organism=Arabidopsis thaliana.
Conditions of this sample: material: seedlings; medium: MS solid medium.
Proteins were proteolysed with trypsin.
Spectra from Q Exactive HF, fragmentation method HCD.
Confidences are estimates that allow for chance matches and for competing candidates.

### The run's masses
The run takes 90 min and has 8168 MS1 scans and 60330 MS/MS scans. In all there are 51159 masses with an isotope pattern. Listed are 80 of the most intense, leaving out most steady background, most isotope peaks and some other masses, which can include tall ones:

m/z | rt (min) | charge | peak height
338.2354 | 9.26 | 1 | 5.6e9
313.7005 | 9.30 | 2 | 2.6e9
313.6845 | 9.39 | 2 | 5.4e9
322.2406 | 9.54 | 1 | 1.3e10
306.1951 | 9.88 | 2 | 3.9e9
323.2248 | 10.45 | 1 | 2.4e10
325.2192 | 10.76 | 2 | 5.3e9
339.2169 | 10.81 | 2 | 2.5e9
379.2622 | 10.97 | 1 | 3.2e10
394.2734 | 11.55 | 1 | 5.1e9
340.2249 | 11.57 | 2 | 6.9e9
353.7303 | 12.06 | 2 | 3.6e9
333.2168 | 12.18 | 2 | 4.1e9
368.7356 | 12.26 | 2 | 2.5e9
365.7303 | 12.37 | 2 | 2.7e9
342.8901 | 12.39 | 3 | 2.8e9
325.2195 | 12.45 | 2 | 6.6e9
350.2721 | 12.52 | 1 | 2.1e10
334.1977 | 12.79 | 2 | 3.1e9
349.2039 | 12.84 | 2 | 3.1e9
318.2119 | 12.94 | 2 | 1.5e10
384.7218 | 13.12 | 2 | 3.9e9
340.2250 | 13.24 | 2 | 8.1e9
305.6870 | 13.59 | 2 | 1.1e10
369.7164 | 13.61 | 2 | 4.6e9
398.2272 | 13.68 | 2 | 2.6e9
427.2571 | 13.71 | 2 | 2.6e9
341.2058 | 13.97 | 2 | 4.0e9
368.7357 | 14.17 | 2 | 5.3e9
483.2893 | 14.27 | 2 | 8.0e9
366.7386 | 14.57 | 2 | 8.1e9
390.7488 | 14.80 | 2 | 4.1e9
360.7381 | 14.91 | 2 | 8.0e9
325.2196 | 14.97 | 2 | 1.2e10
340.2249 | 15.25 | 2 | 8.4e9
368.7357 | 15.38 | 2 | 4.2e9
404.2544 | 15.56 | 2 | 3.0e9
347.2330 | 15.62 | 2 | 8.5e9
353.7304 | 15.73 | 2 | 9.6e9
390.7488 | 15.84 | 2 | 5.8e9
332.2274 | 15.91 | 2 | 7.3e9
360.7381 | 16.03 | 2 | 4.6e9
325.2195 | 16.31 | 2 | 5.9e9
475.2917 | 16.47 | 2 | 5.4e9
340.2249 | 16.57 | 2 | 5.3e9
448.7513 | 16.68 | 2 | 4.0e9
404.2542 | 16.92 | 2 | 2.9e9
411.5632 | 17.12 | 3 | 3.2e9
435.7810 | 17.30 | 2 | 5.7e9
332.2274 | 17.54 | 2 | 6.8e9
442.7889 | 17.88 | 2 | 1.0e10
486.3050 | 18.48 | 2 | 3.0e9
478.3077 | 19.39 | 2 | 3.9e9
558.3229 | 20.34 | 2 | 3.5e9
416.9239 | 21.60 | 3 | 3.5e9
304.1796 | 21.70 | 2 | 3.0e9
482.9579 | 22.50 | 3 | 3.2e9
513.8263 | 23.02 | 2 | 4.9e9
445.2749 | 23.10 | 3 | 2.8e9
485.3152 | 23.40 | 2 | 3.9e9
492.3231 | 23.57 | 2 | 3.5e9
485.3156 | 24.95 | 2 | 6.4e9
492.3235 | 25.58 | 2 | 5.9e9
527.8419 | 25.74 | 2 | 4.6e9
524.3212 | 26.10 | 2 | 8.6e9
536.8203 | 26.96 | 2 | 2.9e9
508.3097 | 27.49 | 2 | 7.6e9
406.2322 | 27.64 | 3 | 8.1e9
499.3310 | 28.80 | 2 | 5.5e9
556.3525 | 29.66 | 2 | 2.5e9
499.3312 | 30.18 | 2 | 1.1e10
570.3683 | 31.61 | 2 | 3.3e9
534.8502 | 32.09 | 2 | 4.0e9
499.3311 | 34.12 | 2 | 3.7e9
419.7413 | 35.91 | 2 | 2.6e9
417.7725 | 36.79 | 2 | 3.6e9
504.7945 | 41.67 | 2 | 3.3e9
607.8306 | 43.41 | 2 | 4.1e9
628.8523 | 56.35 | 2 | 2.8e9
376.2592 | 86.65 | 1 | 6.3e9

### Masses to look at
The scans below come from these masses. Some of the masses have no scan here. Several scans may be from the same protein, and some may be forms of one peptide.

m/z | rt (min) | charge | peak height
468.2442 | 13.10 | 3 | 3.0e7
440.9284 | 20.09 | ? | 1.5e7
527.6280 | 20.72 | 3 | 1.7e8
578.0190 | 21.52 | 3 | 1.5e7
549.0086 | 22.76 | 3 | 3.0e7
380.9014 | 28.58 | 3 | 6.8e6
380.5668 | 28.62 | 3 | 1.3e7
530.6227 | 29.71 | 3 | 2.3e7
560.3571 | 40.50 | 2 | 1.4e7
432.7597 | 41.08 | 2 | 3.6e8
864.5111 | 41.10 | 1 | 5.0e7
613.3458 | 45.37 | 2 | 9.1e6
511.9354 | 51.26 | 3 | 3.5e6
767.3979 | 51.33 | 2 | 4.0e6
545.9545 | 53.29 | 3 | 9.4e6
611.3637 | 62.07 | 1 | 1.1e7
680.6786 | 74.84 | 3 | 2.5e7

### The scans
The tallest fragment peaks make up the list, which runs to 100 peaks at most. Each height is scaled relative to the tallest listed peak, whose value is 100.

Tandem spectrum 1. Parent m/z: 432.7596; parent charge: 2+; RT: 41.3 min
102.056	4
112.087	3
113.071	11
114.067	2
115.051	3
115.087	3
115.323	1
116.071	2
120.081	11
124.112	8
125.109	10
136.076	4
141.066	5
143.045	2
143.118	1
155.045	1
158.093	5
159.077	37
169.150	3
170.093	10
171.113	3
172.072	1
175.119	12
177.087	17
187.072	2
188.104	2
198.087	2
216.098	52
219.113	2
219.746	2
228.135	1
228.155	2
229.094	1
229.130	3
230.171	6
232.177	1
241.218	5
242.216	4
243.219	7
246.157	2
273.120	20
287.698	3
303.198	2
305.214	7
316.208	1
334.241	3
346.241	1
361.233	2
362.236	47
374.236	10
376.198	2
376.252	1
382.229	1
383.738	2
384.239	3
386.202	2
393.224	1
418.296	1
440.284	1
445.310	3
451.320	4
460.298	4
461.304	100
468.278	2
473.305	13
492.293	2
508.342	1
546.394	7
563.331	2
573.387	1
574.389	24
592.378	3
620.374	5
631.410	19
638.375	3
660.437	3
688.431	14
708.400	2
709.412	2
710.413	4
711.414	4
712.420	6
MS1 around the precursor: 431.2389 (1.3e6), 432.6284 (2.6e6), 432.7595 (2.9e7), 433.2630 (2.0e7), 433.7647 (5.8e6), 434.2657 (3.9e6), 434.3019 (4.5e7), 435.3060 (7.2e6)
Match: (+304.21)-GVLGGTG 0.85
From: Germin-like protein subfamily 3 member 1 (GLP1, P94040)
Matched peaks:
115.05 GG internal
143.12 LG-CO internal
159.08 y2-H2O
171.11 LG internal
177.09 y2
216.10 y3-H2O
228.14 LGG internal
273.12 y4-H2O
305.21 cleaved tag
334.24 a1
362.24 b1
386.20 y5-H2O
461.30 b2
546.39 a3
574.39 b3
631.41 b4
660.44 a5
688.43 b5

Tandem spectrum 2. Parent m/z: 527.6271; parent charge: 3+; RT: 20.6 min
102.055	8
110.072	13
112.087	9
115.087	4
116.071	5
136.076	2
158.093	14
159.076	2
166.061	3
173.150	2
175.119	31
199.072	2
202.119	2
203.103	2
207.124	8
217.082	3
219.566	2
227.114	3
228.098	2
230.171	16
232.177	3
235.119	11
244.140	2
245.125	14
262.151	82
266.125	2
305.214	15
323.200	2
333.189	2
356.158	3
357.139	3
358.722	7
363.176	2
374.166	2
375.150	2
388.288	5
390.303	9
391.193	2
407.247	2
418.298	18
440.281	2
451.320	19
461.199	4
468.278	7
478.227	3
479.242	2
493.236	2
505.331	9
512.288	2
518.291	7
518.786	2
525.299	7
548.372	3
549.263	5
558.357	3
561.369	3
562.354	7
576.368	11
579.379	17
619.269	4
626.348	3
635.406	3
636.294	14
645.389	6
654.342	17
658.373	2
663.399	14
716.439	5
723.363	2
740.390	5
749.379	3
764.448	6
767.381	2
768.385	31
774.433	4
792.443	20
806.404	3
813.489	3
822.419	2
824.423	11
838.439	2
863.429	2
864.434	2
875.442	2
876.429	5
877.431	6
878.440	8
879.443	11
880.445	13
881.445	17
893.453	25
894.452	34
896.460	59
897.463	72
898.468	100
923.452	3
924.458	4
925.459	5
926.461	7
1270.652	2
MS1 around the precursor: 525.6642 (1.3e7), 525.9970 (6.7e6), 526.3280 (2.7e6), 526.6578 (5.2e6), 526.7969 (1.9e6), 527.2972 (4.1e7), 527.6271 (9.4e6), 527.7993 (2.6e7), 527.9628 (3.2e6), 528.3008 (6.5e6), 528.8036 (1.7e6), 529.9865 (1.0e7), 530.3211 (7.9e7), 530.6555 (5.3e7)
Match: (+304.21)-YGENPHQK(+304.21) 0.90
From: MGS-like domain-containing protein (At2g35040, A0A5S9X4B6)
Matched peaks:
102.06 E immonium
110.07 H immonium
136.08 Y immonium
305.21 cleaved tag
358.72 y3 2+
407.25 y4 2+
440.28 a1
451.32 y1
468.28 b1
493.24 b6-NH3 2+
525.30 b2
561.37 y2-H2O
562.35 y2-NH3
579.38 y2
626.35 a3
654.34 b3
716.44 y3
740.39 a4
768.39 b4
813.49 y4

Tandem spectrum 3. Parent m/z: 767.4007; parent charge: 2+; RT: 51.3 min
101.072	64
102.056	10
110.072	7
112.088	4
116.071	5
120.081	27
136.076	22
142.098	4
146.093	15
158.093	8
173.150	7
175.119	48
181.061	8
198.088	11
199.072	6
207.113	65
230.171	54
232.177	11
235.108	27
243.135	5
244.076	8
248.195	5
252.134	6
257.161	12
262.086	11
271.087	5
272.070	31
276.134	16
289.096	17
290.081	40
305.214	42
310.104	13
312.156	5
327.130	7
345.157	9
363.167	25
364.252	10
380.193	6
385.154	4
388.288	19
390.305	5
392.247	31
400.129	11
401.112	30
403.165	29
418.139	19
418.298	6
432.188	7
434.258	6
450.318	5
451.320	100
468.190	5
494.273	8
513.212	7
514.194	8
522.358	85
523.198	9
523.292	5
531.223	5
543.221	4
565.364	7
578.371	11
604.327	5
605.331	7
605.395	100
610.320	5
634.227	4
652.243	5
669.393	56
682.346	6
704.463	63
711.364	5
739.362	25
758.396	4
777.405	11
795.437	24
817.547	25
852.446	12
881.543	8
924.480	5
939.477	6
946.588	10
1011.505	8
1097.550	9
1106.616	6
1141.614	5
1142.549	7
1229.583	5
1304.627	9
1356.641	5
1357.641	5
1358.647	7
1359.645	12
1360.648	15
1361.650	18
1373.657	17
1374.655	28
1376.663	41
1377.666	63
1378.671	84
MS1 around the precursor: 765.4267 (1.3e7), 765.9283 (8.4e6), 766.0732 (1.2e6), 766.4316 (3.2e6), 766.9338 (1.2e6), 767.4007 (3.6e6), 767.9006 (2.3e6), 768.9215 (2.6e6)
Match: (+304.21)-SMSELSTGYVR 0.90
From: Alkaline/neutral invertase CINV2 (CINV2, Q67XD9)
Matched peaks:
102.06 E immonium
112.09 R-NH3 immonium
136.08 Y immonium
158.09 y1-NH3
175.12 y1
257.16 y2-NH3
305.21 cleaved tag
364.25 a1
392.25 b1
494.27 y4
523.29 b2
610.32 b3
682.35 y6
711.36 a4
739.36 b4
758.40 p-H2O 2+
795.44 y7
852.45 b5
924.48 y8
939.48 b6
1011.51 y9
1097.55 b8
1142.55 y10

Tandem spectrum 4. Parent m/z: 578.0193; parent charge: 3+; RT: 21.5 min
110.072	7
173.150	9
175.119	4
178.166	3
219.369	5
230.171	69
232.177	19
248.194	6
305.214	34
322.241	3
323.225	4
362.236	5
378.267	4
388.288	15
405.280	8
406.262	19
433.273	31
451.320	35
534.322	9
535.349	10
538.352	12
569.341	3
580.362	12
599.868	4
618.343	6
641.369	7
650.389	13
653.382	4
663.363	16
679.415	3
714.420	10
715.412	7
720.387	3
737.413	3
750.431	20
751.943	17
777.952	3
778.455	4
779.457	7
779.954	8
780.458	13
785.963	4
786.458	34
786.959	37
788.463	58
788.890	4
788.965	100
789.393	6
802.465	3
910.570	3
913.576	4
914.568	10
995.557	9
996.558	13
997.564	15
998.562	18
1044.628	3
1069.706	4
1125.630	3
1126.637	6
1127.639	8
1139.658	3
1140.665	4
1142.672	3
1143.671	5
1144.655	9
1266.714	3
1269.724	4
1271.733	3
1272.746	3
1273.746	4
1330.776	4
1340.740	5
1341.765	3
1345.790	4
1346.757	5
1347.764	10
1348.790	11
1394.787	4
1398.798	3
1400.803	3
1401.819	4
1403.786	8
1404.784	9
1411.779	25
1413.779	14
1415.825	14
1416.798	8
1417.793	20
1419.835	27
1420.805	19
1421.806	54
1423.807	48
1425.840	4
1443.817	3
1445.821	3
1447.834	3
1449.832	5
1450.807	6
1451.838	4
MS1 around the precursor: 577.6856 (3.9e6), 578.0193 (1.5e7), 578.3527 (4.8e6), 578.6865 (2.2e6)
Match: (+304.21)-QTEGK(+304.21)EK(+304.21) 0.90
From: MGS-like domain-containing protein (At2g35040, A0A5S9X4B6)
Matched peaks:
305.21 cleaved tag
405.28 a1
433.27 b1
451.32 y1
534.32 b2
535.35 y4 2+
580.36 y2
599.87 y5 2+
641.37 b6 2+
650.39 y6 2+
663.36 b3
720.39 b4

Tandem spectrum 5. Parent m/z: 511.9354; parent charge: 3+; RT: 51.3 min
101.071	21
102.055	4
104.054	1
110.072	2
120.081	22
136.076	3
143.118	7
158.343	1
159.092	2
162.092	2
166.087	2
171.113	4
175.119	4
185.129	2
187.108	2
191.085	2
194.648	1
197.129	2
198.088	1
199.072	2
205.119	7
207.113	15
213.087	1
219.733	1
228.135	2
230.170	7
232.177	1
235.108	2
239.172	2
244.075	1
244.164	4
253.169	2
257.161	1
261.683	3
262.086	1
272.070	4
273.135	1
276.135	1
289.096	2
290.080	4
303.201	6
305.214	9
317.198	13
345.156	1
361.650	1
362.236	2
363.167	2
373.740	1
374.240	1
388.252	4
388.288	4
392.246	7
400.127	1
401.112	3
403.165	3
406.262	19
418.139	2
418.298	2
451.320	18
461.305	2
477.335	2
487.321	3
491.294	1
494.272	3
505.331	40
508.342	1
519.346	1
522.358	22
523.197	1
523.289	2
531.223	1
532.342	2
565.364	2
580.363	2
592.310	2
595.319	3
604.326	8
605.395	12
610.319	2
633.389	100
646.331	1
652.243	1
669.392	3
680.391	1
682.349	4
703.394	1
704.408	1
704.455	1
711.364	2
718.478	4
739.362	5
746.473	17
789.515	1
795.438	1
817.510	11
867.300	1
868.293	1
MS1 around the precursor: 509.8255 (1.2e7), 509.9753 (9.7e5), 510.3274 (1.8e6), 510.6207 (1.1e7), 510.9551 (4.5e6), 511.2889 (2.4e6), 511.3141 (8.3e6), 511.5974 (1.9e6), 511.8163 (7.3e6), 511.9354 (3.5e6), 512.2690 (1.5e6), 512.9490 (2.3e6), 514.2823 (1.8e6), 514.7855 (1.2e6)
The same neutral mass as scan 3, in a different charge state and at about the same time. Shared peaks include that scan's b1, b2, b3, b4, y1, y4, y6 and y7.
Match: (+304.21)-SMSELSTGYVR 0.90
From: Alkaline/neutral invertase CINV2 (CINV2, Q67XD9)
Matched peaks:
102.06 E immonium
104.05 M immonium
136.08 Y immonium
175.12 y1
257.16 y2-NH3
305.21 cleaved tag
392.25 b1
494.27 y4
523.29 b2
592.31 b3-H2O
595.32 y5
610.32 b3
682.35 y6
711.36 a4
739.36 b4
795.44 y7

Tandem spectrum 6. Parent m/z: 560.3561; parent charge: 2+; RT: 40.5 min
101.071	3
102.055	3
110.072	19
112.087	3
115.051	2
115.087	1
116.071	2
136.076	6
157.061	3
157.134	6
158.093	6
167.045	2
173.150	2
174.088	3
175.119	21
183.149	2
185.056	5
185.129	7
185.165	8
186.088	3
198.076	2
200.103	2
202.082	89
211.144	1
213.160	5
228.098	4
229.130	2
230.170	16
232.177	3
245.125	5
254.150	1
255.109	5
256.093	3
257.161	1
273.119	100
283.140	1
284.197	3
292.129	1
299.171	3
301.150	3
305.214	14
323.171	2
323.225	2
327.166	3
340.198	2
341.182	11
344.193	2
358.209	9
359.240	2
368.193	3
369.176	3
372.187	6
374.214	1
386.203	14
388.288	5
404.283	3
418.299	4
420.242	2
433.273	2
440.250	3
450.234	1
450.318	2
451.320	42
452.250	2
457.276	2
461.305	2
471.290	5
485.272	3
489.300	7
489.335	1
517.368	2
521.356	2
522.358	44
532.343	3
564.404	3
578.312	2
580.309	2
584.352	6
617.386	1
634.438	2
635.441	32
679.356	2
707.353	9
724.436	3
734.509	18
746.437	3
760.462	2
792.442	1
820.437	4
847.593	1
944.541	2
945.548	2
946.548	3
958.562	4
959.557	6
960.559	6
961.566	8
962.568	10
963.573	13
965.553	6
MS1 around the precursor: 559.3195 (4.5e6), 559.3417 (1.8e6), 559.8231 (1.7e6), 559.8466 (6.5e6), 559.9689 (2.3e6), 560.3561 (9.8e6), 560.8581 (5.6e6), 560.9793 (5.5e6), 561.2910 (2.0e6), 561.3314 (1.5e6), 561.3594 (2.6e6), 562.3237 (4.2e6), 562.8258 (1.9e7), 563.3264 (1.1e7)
Match: SNAIVIAK(+304.21) 0.99
From: MGS-like domain-containing protein (At2g35040, A0A5S9X4B6)
Matched peaks:
157.13 AI-CO internal
158.09 NA-CO internal
174.09 a2
185.06 b2-NH3
185.13 AI internal
185.17 IV-CO internal
186.09 NA internal
202.08 b2
213.16 IV internal
245.13 a3
255.11 b3-H2O
256.09 b3-NH3
273.12 b3
284.20 AIV internal
299.17 NAI internal
305.21 cleaved tag
358.21 a4
368.19 b4-H2O
369.18 b4-NH3
386.20 b4
451.32 y1
457.28 a5
485.27 b5
522.36 y2
635.44 y3
734.51 y4
847.59 y5

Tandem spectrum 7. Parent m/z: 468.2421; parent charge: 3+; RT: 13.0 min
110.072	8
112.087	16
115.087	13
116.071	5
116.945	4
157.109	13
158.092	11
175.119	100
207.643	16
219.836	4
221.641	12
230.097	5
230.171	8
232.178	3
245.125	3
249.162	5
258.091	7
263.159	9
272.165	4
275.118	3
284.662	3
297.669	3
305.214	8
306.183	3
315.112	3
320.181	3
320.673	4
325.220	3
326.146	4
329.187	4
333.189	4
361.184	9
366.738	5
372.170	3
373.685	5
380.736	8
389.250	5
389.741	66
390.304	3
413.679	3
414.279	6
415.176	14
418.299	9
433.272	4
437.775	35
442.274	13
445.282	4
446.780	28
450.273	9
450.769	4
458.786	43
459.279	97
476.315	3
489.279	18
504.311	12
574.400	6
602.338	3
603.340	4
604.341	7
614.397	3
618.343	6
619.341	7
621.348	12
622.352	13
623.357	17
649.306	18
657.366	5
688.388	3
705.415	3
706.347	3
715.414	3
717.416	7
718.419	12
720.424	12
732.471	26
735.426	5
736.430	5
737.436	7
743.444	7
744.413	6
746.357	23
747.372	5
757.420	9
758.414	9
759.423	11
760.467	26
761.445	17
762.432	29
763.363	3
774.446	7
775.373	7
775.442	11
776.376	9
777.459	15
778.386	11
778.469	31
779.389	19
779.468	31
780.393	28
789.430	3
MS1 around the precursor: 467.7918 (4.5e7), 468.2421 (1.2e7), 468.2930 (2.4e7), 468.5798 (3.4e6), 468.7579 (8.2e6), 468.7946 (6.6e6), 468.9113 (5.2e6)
Match: (+304.21)-HTNPC(+57.02)GVASR 0.99
From: MGS-like domain-containing protein (At2g35040, A0A5S9X4B6)
Matched peaks:
110.07 H immonium
112.09 R-NH3 immonium
157.11 y1-H2O
158.09 y1-NH3
175.12 y1
221.64 b1 2+
245.13 y2-NH3
263.16 b2-H2O 2+
272.17 b2 2+
305.21 cleaved tag
315.11 PC(+57.02)G internal
320.18 b3-H2O 2+
320.67 b3-NH3 2+
329.19 b3 2+
333.19 y3
373.69 y7 2+
414.28 a1
442.27 b1
489.28 y5
649.31 y6
657.37 b3
746.36 y7

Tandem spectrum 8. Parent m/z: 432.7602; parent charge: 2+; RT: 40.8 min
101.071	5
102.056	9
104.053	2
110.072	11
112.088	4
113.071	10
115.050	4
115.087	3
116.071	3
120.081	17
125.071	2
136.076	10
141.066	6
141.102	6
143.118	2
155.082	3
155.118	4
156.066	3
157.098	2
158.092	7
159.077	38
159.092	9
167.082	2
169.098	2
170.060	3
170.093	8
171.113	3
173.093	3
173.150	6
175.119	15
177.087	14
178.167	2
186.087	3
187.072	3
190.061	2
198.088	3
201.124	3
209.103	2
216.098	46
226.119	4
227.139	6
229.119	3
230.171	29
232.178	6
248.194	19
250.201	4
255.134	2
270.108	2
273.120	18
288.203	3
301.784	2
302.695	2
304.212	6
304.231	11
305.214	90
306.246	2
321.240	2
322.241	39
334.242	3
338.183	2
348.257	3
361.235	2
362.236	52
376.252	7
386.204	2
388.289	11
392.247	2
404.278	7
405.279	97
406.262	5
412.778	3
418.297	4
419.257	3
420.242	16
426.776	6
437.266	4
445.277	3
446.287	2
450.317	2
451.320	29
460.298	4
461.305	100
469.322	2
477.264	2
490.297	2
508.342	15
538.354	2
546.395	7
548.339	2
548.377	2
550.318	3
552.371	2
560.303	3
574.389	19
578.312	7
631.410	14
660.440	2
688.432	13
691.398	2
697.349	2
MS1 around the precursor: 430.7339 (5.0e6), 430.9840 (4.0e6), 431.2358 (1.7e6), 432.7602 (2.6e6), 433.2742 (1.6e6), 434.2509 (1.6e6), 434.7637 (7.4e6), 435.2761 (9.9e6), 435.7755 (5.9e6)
Same precursor as scan 1. Recurring here: that scan's b1, b2, b3, b4, b5 and y2.
Match: (+304.21)-GVLGGTG 0.90
From: Germin-like protein subfamily 3 member 1 (GLP1, P94040)
Matched peaks:
159.08 y2-H2O
177.09 y2
216.10 y3-H2O
273.12 y4-H2O
305.21 cleaved tag
334.24 a1
362.24 b1
386.20 y5-H2O
461.31 b2
546.40 a3
574.39 b3
631.41 b4
660.44 a5
688.43 b5

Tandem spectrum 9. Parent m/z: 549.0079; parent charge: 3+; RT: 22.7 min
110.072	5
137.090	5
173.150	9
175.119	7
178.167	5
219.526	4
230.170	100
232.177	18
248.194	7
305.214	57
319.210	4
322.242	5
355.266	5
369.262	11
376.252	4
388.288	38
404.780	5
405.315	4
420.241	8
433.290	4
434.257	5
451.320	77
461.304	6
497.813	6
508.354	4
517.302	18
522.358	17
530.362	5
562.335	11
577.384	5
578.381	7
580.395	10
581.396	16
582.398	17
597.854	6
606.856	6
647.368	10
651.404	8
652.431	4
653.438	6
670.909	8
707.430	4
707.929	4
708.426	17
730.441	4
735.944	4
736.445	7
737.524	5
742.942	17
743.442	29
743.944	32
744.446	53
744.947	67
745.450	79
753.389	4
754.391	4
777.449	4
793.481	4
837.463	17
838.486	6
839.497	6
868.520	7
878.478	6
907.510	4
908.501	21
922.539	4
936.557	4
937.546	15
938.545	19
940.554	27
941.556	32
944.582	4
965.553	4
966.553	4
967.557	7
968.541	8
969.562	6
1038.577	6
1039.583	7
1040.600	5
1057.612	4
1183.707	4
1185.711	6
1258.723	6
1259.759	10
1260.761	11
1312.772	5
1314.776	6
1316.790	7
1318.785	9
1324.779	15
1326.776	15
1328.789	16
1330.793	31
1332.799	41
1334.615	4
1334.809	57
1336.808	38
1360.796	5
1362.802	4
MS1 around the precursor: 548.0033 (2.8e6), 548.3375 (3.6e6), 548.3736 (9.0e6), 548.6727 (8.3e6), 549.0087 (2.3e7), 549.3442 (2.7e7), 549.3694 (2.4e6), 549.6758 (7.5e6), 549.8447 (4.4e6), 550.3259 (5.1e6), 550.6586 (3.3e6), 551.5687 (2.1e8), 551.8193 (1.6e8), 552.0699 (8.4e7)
Match: (+304.21)-K(+304.21)AGEEAK(+304.21) 0.90
From: MGS-like domain-containing protein (At2g35040, A0A5S9X4B6)
Matched peaks:
305.21 cleaved tag
369.26 b1 2+
404.78 b2 2+
433.29 b3 2+
451.32 y1
497.81 b4 2+
522.36 y2
562.34 b5 2+
597.85 b6 2+
651.40 y3
737.52 b1
837.46 y5
908.50 y6

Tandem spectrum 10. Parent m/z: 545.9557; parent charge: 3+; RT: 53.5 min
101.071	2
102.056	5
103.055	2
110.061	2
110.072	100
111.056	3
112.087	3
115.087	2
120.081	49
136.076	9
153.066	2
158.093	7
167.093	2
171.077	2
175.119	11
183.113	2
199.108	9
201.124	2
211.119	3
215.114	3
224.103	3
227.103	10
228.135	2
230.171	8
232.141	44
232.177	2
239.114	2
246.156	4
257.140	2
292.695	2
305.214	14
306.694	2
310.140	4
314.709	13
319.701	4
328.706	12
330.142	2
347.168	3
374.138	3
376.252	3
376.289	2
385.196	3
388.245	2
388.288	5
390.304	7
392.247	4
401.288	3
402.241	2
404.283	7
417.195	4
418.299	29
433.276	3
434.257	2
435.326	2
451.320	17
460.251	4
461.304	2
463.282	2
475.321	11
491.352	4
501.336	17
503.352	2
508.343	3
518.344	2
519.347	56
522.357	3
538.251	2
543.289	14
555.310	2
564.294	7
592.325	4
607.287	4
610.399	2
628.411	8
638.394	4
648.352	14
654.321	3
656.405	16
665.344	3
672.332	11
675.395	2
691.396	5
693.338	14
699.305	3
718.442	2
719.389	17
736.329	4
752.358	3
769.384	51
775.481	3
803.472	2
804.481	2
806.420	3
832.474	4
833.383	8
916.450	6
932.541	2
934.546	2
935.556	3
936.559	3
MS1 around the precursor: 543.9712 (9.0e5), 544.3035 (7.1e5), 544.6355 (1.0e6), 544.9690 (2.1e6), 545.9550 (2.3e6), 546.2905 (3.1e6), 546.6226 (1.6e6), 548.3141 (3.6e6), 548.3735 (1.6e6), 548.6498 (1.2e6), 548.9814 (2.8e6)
Match: (+304.21)-LTHFPEM(+15.99)LDGR 0.99
From: MGS-like domain-containing protein (At2g35040, A0A5S9X4B6)
Matched peaks:
102.06 E immonium
110.07 H immonium
112.09 R-NH3 immonium
120.08 F immonium
158.09 y1-NH3
175.12 y1
199.11 PE-CO internal
211.12 TH-CO internal
215.11 y2-NH3
227.10 PE internal
232.14 y2
239.11 TH internal
305.21 cleaved tag
319.70 b3-H2O 2+
328.71 b3 2+
330.14 y3-NH3
347.17 y3
374.14 PEM(+15.99) internal
385.20 y7-CH4SO 2+
390.30 a1
402.24 b4 2+
417.20 y7 2+
418.30 b1
460.25 y4
491.35 a2
501.34 b2-H2O
519.35 b2
543.29 y5-CH4SO
607.29 y5
628.41 a3
638.39 b3-H2O
656.41 b3
672.33 y6-CH4SO
736.33 y6
769.38 y7-CH4SO
775.48 a4
803.47 b4
833.38 y7
916.45 y8-CH4SO

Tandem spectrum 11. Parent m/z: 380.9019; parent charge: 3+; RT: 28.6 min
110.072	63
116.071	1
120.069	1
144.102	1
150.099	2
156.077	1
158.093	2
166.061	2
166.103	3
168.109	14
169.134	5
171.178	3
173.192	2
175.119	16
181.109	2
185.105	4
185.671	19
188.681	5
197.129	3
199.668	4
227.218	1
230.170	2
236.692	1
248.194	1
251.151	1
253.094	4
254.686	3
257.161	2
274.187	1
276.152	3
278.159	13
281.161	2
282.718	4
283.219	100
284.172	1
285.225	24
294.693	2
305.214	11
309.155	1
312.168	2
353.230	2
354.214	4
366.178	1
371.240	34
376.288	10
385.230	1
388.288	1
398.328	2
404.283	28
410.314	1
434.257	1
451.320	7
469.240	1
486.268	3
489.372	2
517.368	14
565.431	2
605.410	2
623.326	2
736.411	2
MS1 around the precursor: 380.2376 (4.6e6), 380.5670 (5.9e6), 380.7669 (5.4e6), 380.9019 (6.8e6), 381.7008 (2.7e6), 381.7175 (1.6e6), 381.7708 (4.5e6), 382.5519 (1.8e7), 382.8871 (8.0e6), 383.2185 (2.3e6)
Match: (+304.21)-VLHDPVR isolated at M+1 0.99
From: Alkaline/neutral invertase CINV2 (CINV2, Q67XD9)
Matched peaks:
110.07 H immonium
158.09 y1-NH3
169.13 PV-CO internal
175.12 y1
197.13 PV internal
251.15 LH internal
253.09 HD internal
257.16 y2-NH3
274.19 y2
305.21 cleaved tag
312.17 y5 2+
353.23 y3-H2O
354.21 y3-NH3
366.18 LHD internal
371.24 y3
376.29 a1
385.23 b4 2+
404.28 b1
469.24 y4-NH3
486.27 y4
489.37 a2
517.37 b2
623.33 y5
736.41 y6

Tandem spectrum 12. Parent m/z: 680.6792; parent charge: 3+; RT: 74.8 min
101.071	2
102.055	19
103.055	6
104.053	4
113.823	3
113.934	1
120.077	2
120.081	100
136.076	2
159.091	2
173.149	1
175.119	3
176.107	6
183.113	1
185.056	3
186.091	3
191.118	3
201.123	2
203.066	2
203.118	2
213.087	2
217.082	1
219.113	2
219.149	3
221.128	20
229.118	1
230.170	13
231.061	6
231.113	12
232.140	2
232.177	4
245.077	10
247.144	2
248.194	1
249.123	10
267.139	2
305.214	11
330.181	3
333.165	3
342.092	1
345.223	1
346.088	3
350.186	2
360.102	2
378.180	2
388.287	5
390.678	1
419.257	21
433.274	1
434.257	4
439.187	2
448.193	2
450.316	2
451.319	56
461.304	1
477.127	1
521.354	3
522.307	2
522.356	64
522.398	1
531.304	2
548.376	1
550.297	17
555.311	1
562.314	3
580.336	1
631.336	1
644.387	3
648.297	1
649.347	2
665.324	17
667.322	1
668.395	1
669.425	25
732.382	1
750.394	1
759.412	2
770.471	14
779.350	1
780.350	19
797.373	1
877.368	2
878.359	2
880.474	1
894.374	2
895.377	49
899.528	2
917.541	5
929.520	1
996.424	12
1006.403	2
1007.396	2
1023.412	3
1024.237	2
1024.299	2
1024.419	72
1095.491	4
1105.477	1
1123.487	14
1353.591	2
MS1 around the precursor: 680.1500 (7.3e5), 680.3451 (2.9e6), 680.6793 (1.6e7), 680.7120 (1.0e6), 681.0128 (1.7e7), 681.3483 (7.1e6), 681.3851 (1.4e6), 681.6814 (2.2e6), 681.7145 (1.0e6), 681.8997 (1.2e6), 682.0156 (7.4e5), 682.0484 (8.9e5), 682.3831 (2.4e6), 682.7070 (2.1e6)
Match: (+304.21)-NMDDDEVFTFAK(+304.21) 0.99
From: Pyridoxal 5'-phosphate synthase subunit PDX1.3 (PDX13, Q8L940) (or a close relative)
Matched peaks:
102.06 E immonium
104.05 M immonium
120.08 F immonium
191.12 FA-CO internal
201.12 EV-CO internal
203.07 DD-CO internal
217.08 DE-CO internal
219.11 FA internal
219.15 VF-CO internal
221.13 FT-CO internal
229.12 EV internal
231.06 DD internal
231.11 FT-H2O internal
245.08 DE internal
247.14 VF internal
249.12 FT internal
305.21 cleaved tag
342.09 DDE-H2O internal
346.09 DDD internal
360.10 DDE internal
419.26 b1
451.32 y1
477.13 MDDD internal
522.31 a2
522.36 y2
550.30 b2
648.30 b3-NH3
665.32 b3
669.43 y3
770.47 y4
780.35 b4
877.37 b5-H2O
878.36 b5-NH3
895.38 b5
899.53 y5-H2O
917.54 y5
996.42 a6
1006.40 b6-H2O
1007.40 b6-NH3
1024.42 b6
1095.49 a7
1105.48 b7-H2O
1123.49 b7
1353.59 b9-H2O

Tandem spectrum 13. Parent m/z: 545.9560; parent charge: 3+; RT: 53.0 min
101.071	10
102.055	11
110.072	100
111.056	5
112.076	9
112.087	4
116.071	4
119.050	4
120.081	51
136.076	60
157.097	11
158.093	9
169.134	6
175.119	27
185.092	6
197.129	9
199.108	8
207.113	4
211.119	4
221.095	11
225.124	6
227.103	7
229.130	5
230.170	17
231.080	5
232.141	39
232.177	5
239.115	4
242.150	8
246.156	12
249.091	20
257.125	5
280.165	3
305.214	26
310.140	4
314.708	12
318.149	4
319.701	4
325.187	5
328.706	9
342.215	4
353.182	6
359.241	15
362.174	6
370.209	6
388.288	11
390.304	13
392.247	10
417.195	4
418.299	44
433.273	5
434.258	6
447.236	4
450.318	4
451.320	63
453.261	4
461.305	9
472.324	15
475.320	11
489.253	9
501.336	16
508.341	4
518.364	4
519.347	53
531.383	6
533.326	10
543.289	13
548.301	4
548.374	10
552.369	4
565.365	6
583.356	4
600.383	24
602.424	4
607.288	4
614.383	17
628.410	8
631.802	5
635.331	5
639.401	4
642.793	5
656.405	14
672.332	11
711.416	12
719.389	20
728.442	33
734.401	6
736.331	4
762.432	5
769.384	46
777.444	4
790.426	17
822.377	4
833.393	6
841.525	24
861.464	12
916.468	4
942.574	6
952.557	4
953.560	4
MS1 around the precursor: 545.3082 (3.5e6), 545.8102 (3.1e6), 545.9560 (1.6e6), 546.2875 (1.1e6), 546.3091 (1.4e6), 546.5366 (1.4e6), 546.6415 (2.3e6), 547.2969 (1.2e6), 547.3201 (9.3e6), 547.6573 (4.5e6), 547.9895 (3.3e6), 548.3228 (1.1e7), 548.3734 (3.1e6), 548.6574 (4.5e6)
The same precursor as scan 10. The peaks in common include that scan's b2, b3, b3 2+, y1, y2, y5, y6 and y7 2+.
Match: (+304.21)-LTHFPEM(+15.99)LDGR 0.99
From: MGS-like domain-containing protein (At2g35040, A0A5S9X4B6)
Matched peaks:
102.06 E immonium
110.07 H immonium
112.09 R-NH3 immonium
120.08 F immonium
158.09 y1-NH3
175.12 y1
232.14 y2
305.21 cleaved tag
319.70 b3-H2O 2+
328.71 b3 2+
390.30 a1
417.20 y7 2+
418.30 b1
501.34 b2-H2O
519.35 b2
543.29 y5-CH4SO
607.29 y5
628.41 a3
656.41 b3
672.33 y6-CH4SO
736.33 y6
769.38 y7-CH4SO

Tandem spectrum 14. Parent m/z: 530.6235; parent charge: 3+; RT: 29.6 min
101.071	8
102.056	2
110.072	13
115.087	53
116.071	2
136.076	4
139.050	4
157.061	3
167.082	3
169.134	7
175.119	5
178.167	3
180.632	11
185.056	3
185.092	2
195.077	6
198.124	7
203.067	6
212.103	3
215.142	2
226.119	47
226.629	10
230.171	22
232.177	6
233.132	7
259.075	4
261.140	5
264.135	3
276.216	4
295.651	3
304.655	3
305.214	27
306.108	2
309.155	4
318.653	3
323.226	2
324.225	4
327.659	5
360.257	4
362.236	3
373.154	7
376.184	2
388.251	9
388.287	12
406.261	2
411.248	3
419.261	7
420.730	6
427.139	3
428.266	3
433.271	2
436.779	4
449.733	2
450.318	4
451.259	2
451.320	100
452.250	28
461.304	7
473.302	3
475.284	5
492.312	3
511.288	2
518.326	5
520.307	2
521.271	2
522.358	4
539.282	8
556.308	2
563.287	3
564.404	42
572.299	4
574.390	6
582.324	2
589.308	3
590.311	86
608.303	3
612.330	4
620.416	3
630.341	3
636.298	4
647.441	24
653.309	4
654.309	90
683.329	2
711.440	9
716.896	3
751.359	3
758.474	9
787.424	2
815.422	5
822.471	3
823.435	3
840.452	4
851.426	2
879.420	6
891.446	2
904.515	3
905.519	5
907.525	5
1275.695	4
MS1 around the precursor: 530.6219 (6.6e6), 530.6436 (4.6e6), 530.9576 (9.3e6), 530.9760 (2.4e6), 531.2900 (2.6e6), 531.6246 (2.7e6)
Match: (+304.21)-M(+15.99)SDPQM(+15.99)IK(+304.21) 0.99
From: Pyridoxal 5'-phosphate synthase subunit PDX1.3 (PDX13, Q8L940)
Matched peaks:
101.07 Q immonium
305.21 cleaved tag
373.15 PQM(+15.99) internal
451.32 y1
452.25 b1
475.28 b2-CH4SO
511.29 a2
521.27 b2-H2O
539.28 b2
564.40 y2
590.31 b3-CH4SO
636.30 b3-H2O
647.44 y3-CH4SO
654.31 b3
711.44 y3
751.36 b4
815.42 b5-CH4SO
822.47 y4-NH3
851.43 a5
879.42 b5

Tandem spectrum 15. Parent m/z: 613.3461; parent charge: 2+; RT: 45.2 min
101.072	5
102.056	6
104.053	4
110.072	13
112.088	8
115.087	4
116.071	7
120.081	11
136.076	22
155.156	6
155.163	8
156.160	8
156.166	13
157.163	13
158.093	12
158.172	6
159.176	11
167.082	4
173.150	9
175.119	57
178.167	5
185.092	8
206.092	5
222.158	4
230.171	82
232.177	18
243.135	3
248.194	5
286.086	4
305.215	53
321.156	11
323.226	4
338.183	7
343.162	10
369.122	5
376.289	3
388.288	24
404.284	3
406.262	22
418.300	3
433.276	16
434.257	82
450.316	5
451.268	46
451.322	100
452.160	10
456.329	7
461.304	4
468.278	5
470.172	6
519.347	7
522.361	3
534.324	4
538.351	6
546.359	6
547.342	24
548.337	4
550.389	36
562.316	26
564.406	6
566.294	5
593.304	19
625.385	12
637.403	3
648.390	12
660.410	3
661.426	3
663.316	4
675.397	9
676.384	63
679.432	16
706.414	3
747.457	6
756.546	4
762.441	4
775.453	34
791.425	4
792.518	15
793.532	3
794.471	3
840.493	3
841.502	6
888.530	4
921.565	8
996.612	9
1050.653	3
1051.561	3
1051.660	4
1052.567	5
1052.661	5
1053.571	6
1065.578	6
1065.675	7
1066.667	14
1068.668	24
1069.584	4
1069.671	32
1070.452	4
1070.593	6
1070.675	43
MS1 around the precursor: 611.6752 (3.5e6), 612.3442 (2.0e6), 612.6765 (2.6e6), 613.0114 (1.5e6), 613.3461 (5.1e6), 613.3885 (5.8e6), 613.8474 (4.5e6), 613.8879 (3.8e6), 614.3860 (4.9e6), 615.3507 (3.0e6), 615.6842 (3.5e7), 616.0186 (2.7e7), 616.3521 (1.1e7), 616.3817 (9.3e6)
Match: (+304.21)-QLNDIYR 0.90
From: Alkaline/neutral invertase CINV2 (CINV2, Q67XD9) (or a close relative)
Matched peaks:
101.07 Q immonium
112.09 R-NH3 immonium
136.08 Y immonium
158.09 y1-NH3
175.12 y1
305.22 cleaved tag
321.16 y2-NH3
338.18 y2
433.28 b1
451.27 y3
546.36 b2
566.29 y4
663.32 y5-NH3

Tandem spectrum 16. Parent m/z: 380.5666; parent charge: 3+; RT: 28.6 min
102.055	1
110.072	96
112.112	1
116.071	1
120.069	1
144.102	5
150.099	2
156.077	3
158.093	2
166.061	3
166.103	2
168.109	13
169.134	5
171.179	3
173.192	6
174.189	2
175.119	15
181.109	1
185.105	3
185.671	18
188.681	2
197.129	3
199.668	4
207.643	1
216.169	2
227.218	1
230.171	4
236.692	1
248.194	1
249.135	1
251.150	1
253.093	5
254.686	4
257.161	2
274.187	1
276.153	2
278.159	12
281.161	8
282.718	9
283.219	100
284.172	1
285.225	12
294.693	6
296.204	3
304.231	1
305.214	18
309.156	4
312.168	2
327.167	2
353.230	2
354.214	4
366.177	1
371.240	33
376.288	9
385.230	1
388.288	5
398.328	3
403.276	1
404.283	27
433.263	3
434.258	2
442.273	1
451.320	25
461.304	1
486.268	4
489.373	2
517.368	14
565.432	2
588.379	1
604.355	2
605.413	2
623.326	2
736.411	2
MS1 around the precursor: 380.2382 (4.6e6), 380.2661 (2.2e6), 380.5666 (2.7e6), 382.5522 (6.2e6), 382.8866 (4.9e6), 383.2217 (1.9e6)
Match: (+304.21)-VLHDPVR 0.99
From: Alkaline/neutral invertase CINV2 (CINV2, Q67XD9)
Matched peaks:
110.07 H immonium
158.09 y1-NH3
175.12 y1
257.16 y2-NH3
274.19 y2
305.21 cleaved tag
312.17 y5 2+
353.23 y3-H2O
354.21 y3-NH3
366.18 LHD internal
371.24 y3
376.29 a1
385.23 b4 2+
404.28 b1
486.27 y4
489.37 a2
517.37 b2
623.33 y5
736.41 y6

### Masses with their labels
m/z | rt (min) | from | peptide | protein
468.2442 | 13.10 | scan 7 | (+304.21)-HTNPC(+57.02)GVASR | MGS-like domain-containing protein (A0A5S9X4B6)
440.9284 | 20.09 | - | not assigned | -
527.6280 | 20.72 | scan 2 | (+304.21)-YGENPHQK(+304.21) | MGS-like domain-containing protein (A0A5S9X4B6)
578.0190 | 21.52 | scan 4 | (+304.21)-QTEGK(+304.21)EK(+304.21) | MGS-like domain-containing protein (A0A5S9X4B6)
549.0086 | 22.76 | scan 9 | (+304.21)-K(+304.21)AGEEAK(+304.21) | MGS-like domain-containing protein (A0A5S9X4B6)
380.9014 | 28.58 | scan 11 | (+304.21)-VLHDPVR isolated at M+1 | CINV2
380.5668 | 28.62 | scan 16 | (+304.21)-VLHDPVR | CINV2
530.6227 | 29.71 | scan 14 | (+304.21)-M(+15.99)SDPQM(+15.99)IK(+304.21) | PDX13
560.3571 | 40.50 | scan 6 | SNAIVIAK(+304.21) | MGS-like domain-containing protein (A0A5S9X4B6)
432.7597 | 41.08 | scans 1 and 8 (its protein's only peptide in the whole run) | (+304.21)-GVLGGTG | GLP1 (rests on one peptide)
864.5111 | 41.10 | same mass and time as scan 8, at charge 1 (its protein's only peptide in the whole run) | (+304.21)-GVLGGTG | GLP1 (rests on one peptide)
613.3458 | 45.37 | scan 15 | (+304.21)-QLNDIYR | CINV2 (or a close relative)
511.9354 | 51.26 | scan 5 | (+304.21)-SMSELSTGYVR | CINV2
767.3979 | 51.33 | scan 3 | (+304.21)-SMSELSTGYVR | CINV2
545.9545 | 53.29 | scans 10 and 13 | (+304.21)-LTHFPEM(+15.99)LDGR | MGS-like domain-containing protein (A0A5S9X4B6)
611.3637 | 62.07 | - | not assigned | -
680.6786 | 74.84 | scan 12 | (+304.21)-NMDDDEVFTFAK(+304.21) | PDX13 (or a close relative)

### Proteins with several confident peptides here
- Scans 2, 4, 6, 7, 9, 10 and 13: 6 peptides of MGS-like domain-containing protein (At2g35040, A0A5S9X4B6). These scans cover residues 121-131, 262-268, 285-292, 348-357, 497-504 and 528-534 of its 596 residues.
- Scans 3, 5, 11, 15 and 16: 3 peptides of Alkaline/neutral invertase CINV2 (CINV2, Q67XD9). These scans cover residues 50-60, 185-191 and 332-338 of its 558 residues. 1 of the peptides could also come from a close relative.
- Scans 12 and 14: 2 peptides of Pyridoxal 5'-phosphate synthase subunit PDX1.3 (PDX13, Q8L940). These scans cover residues 77-84 and 192-203 of its 309 residues. 1 of the peptides could also come from a close relative.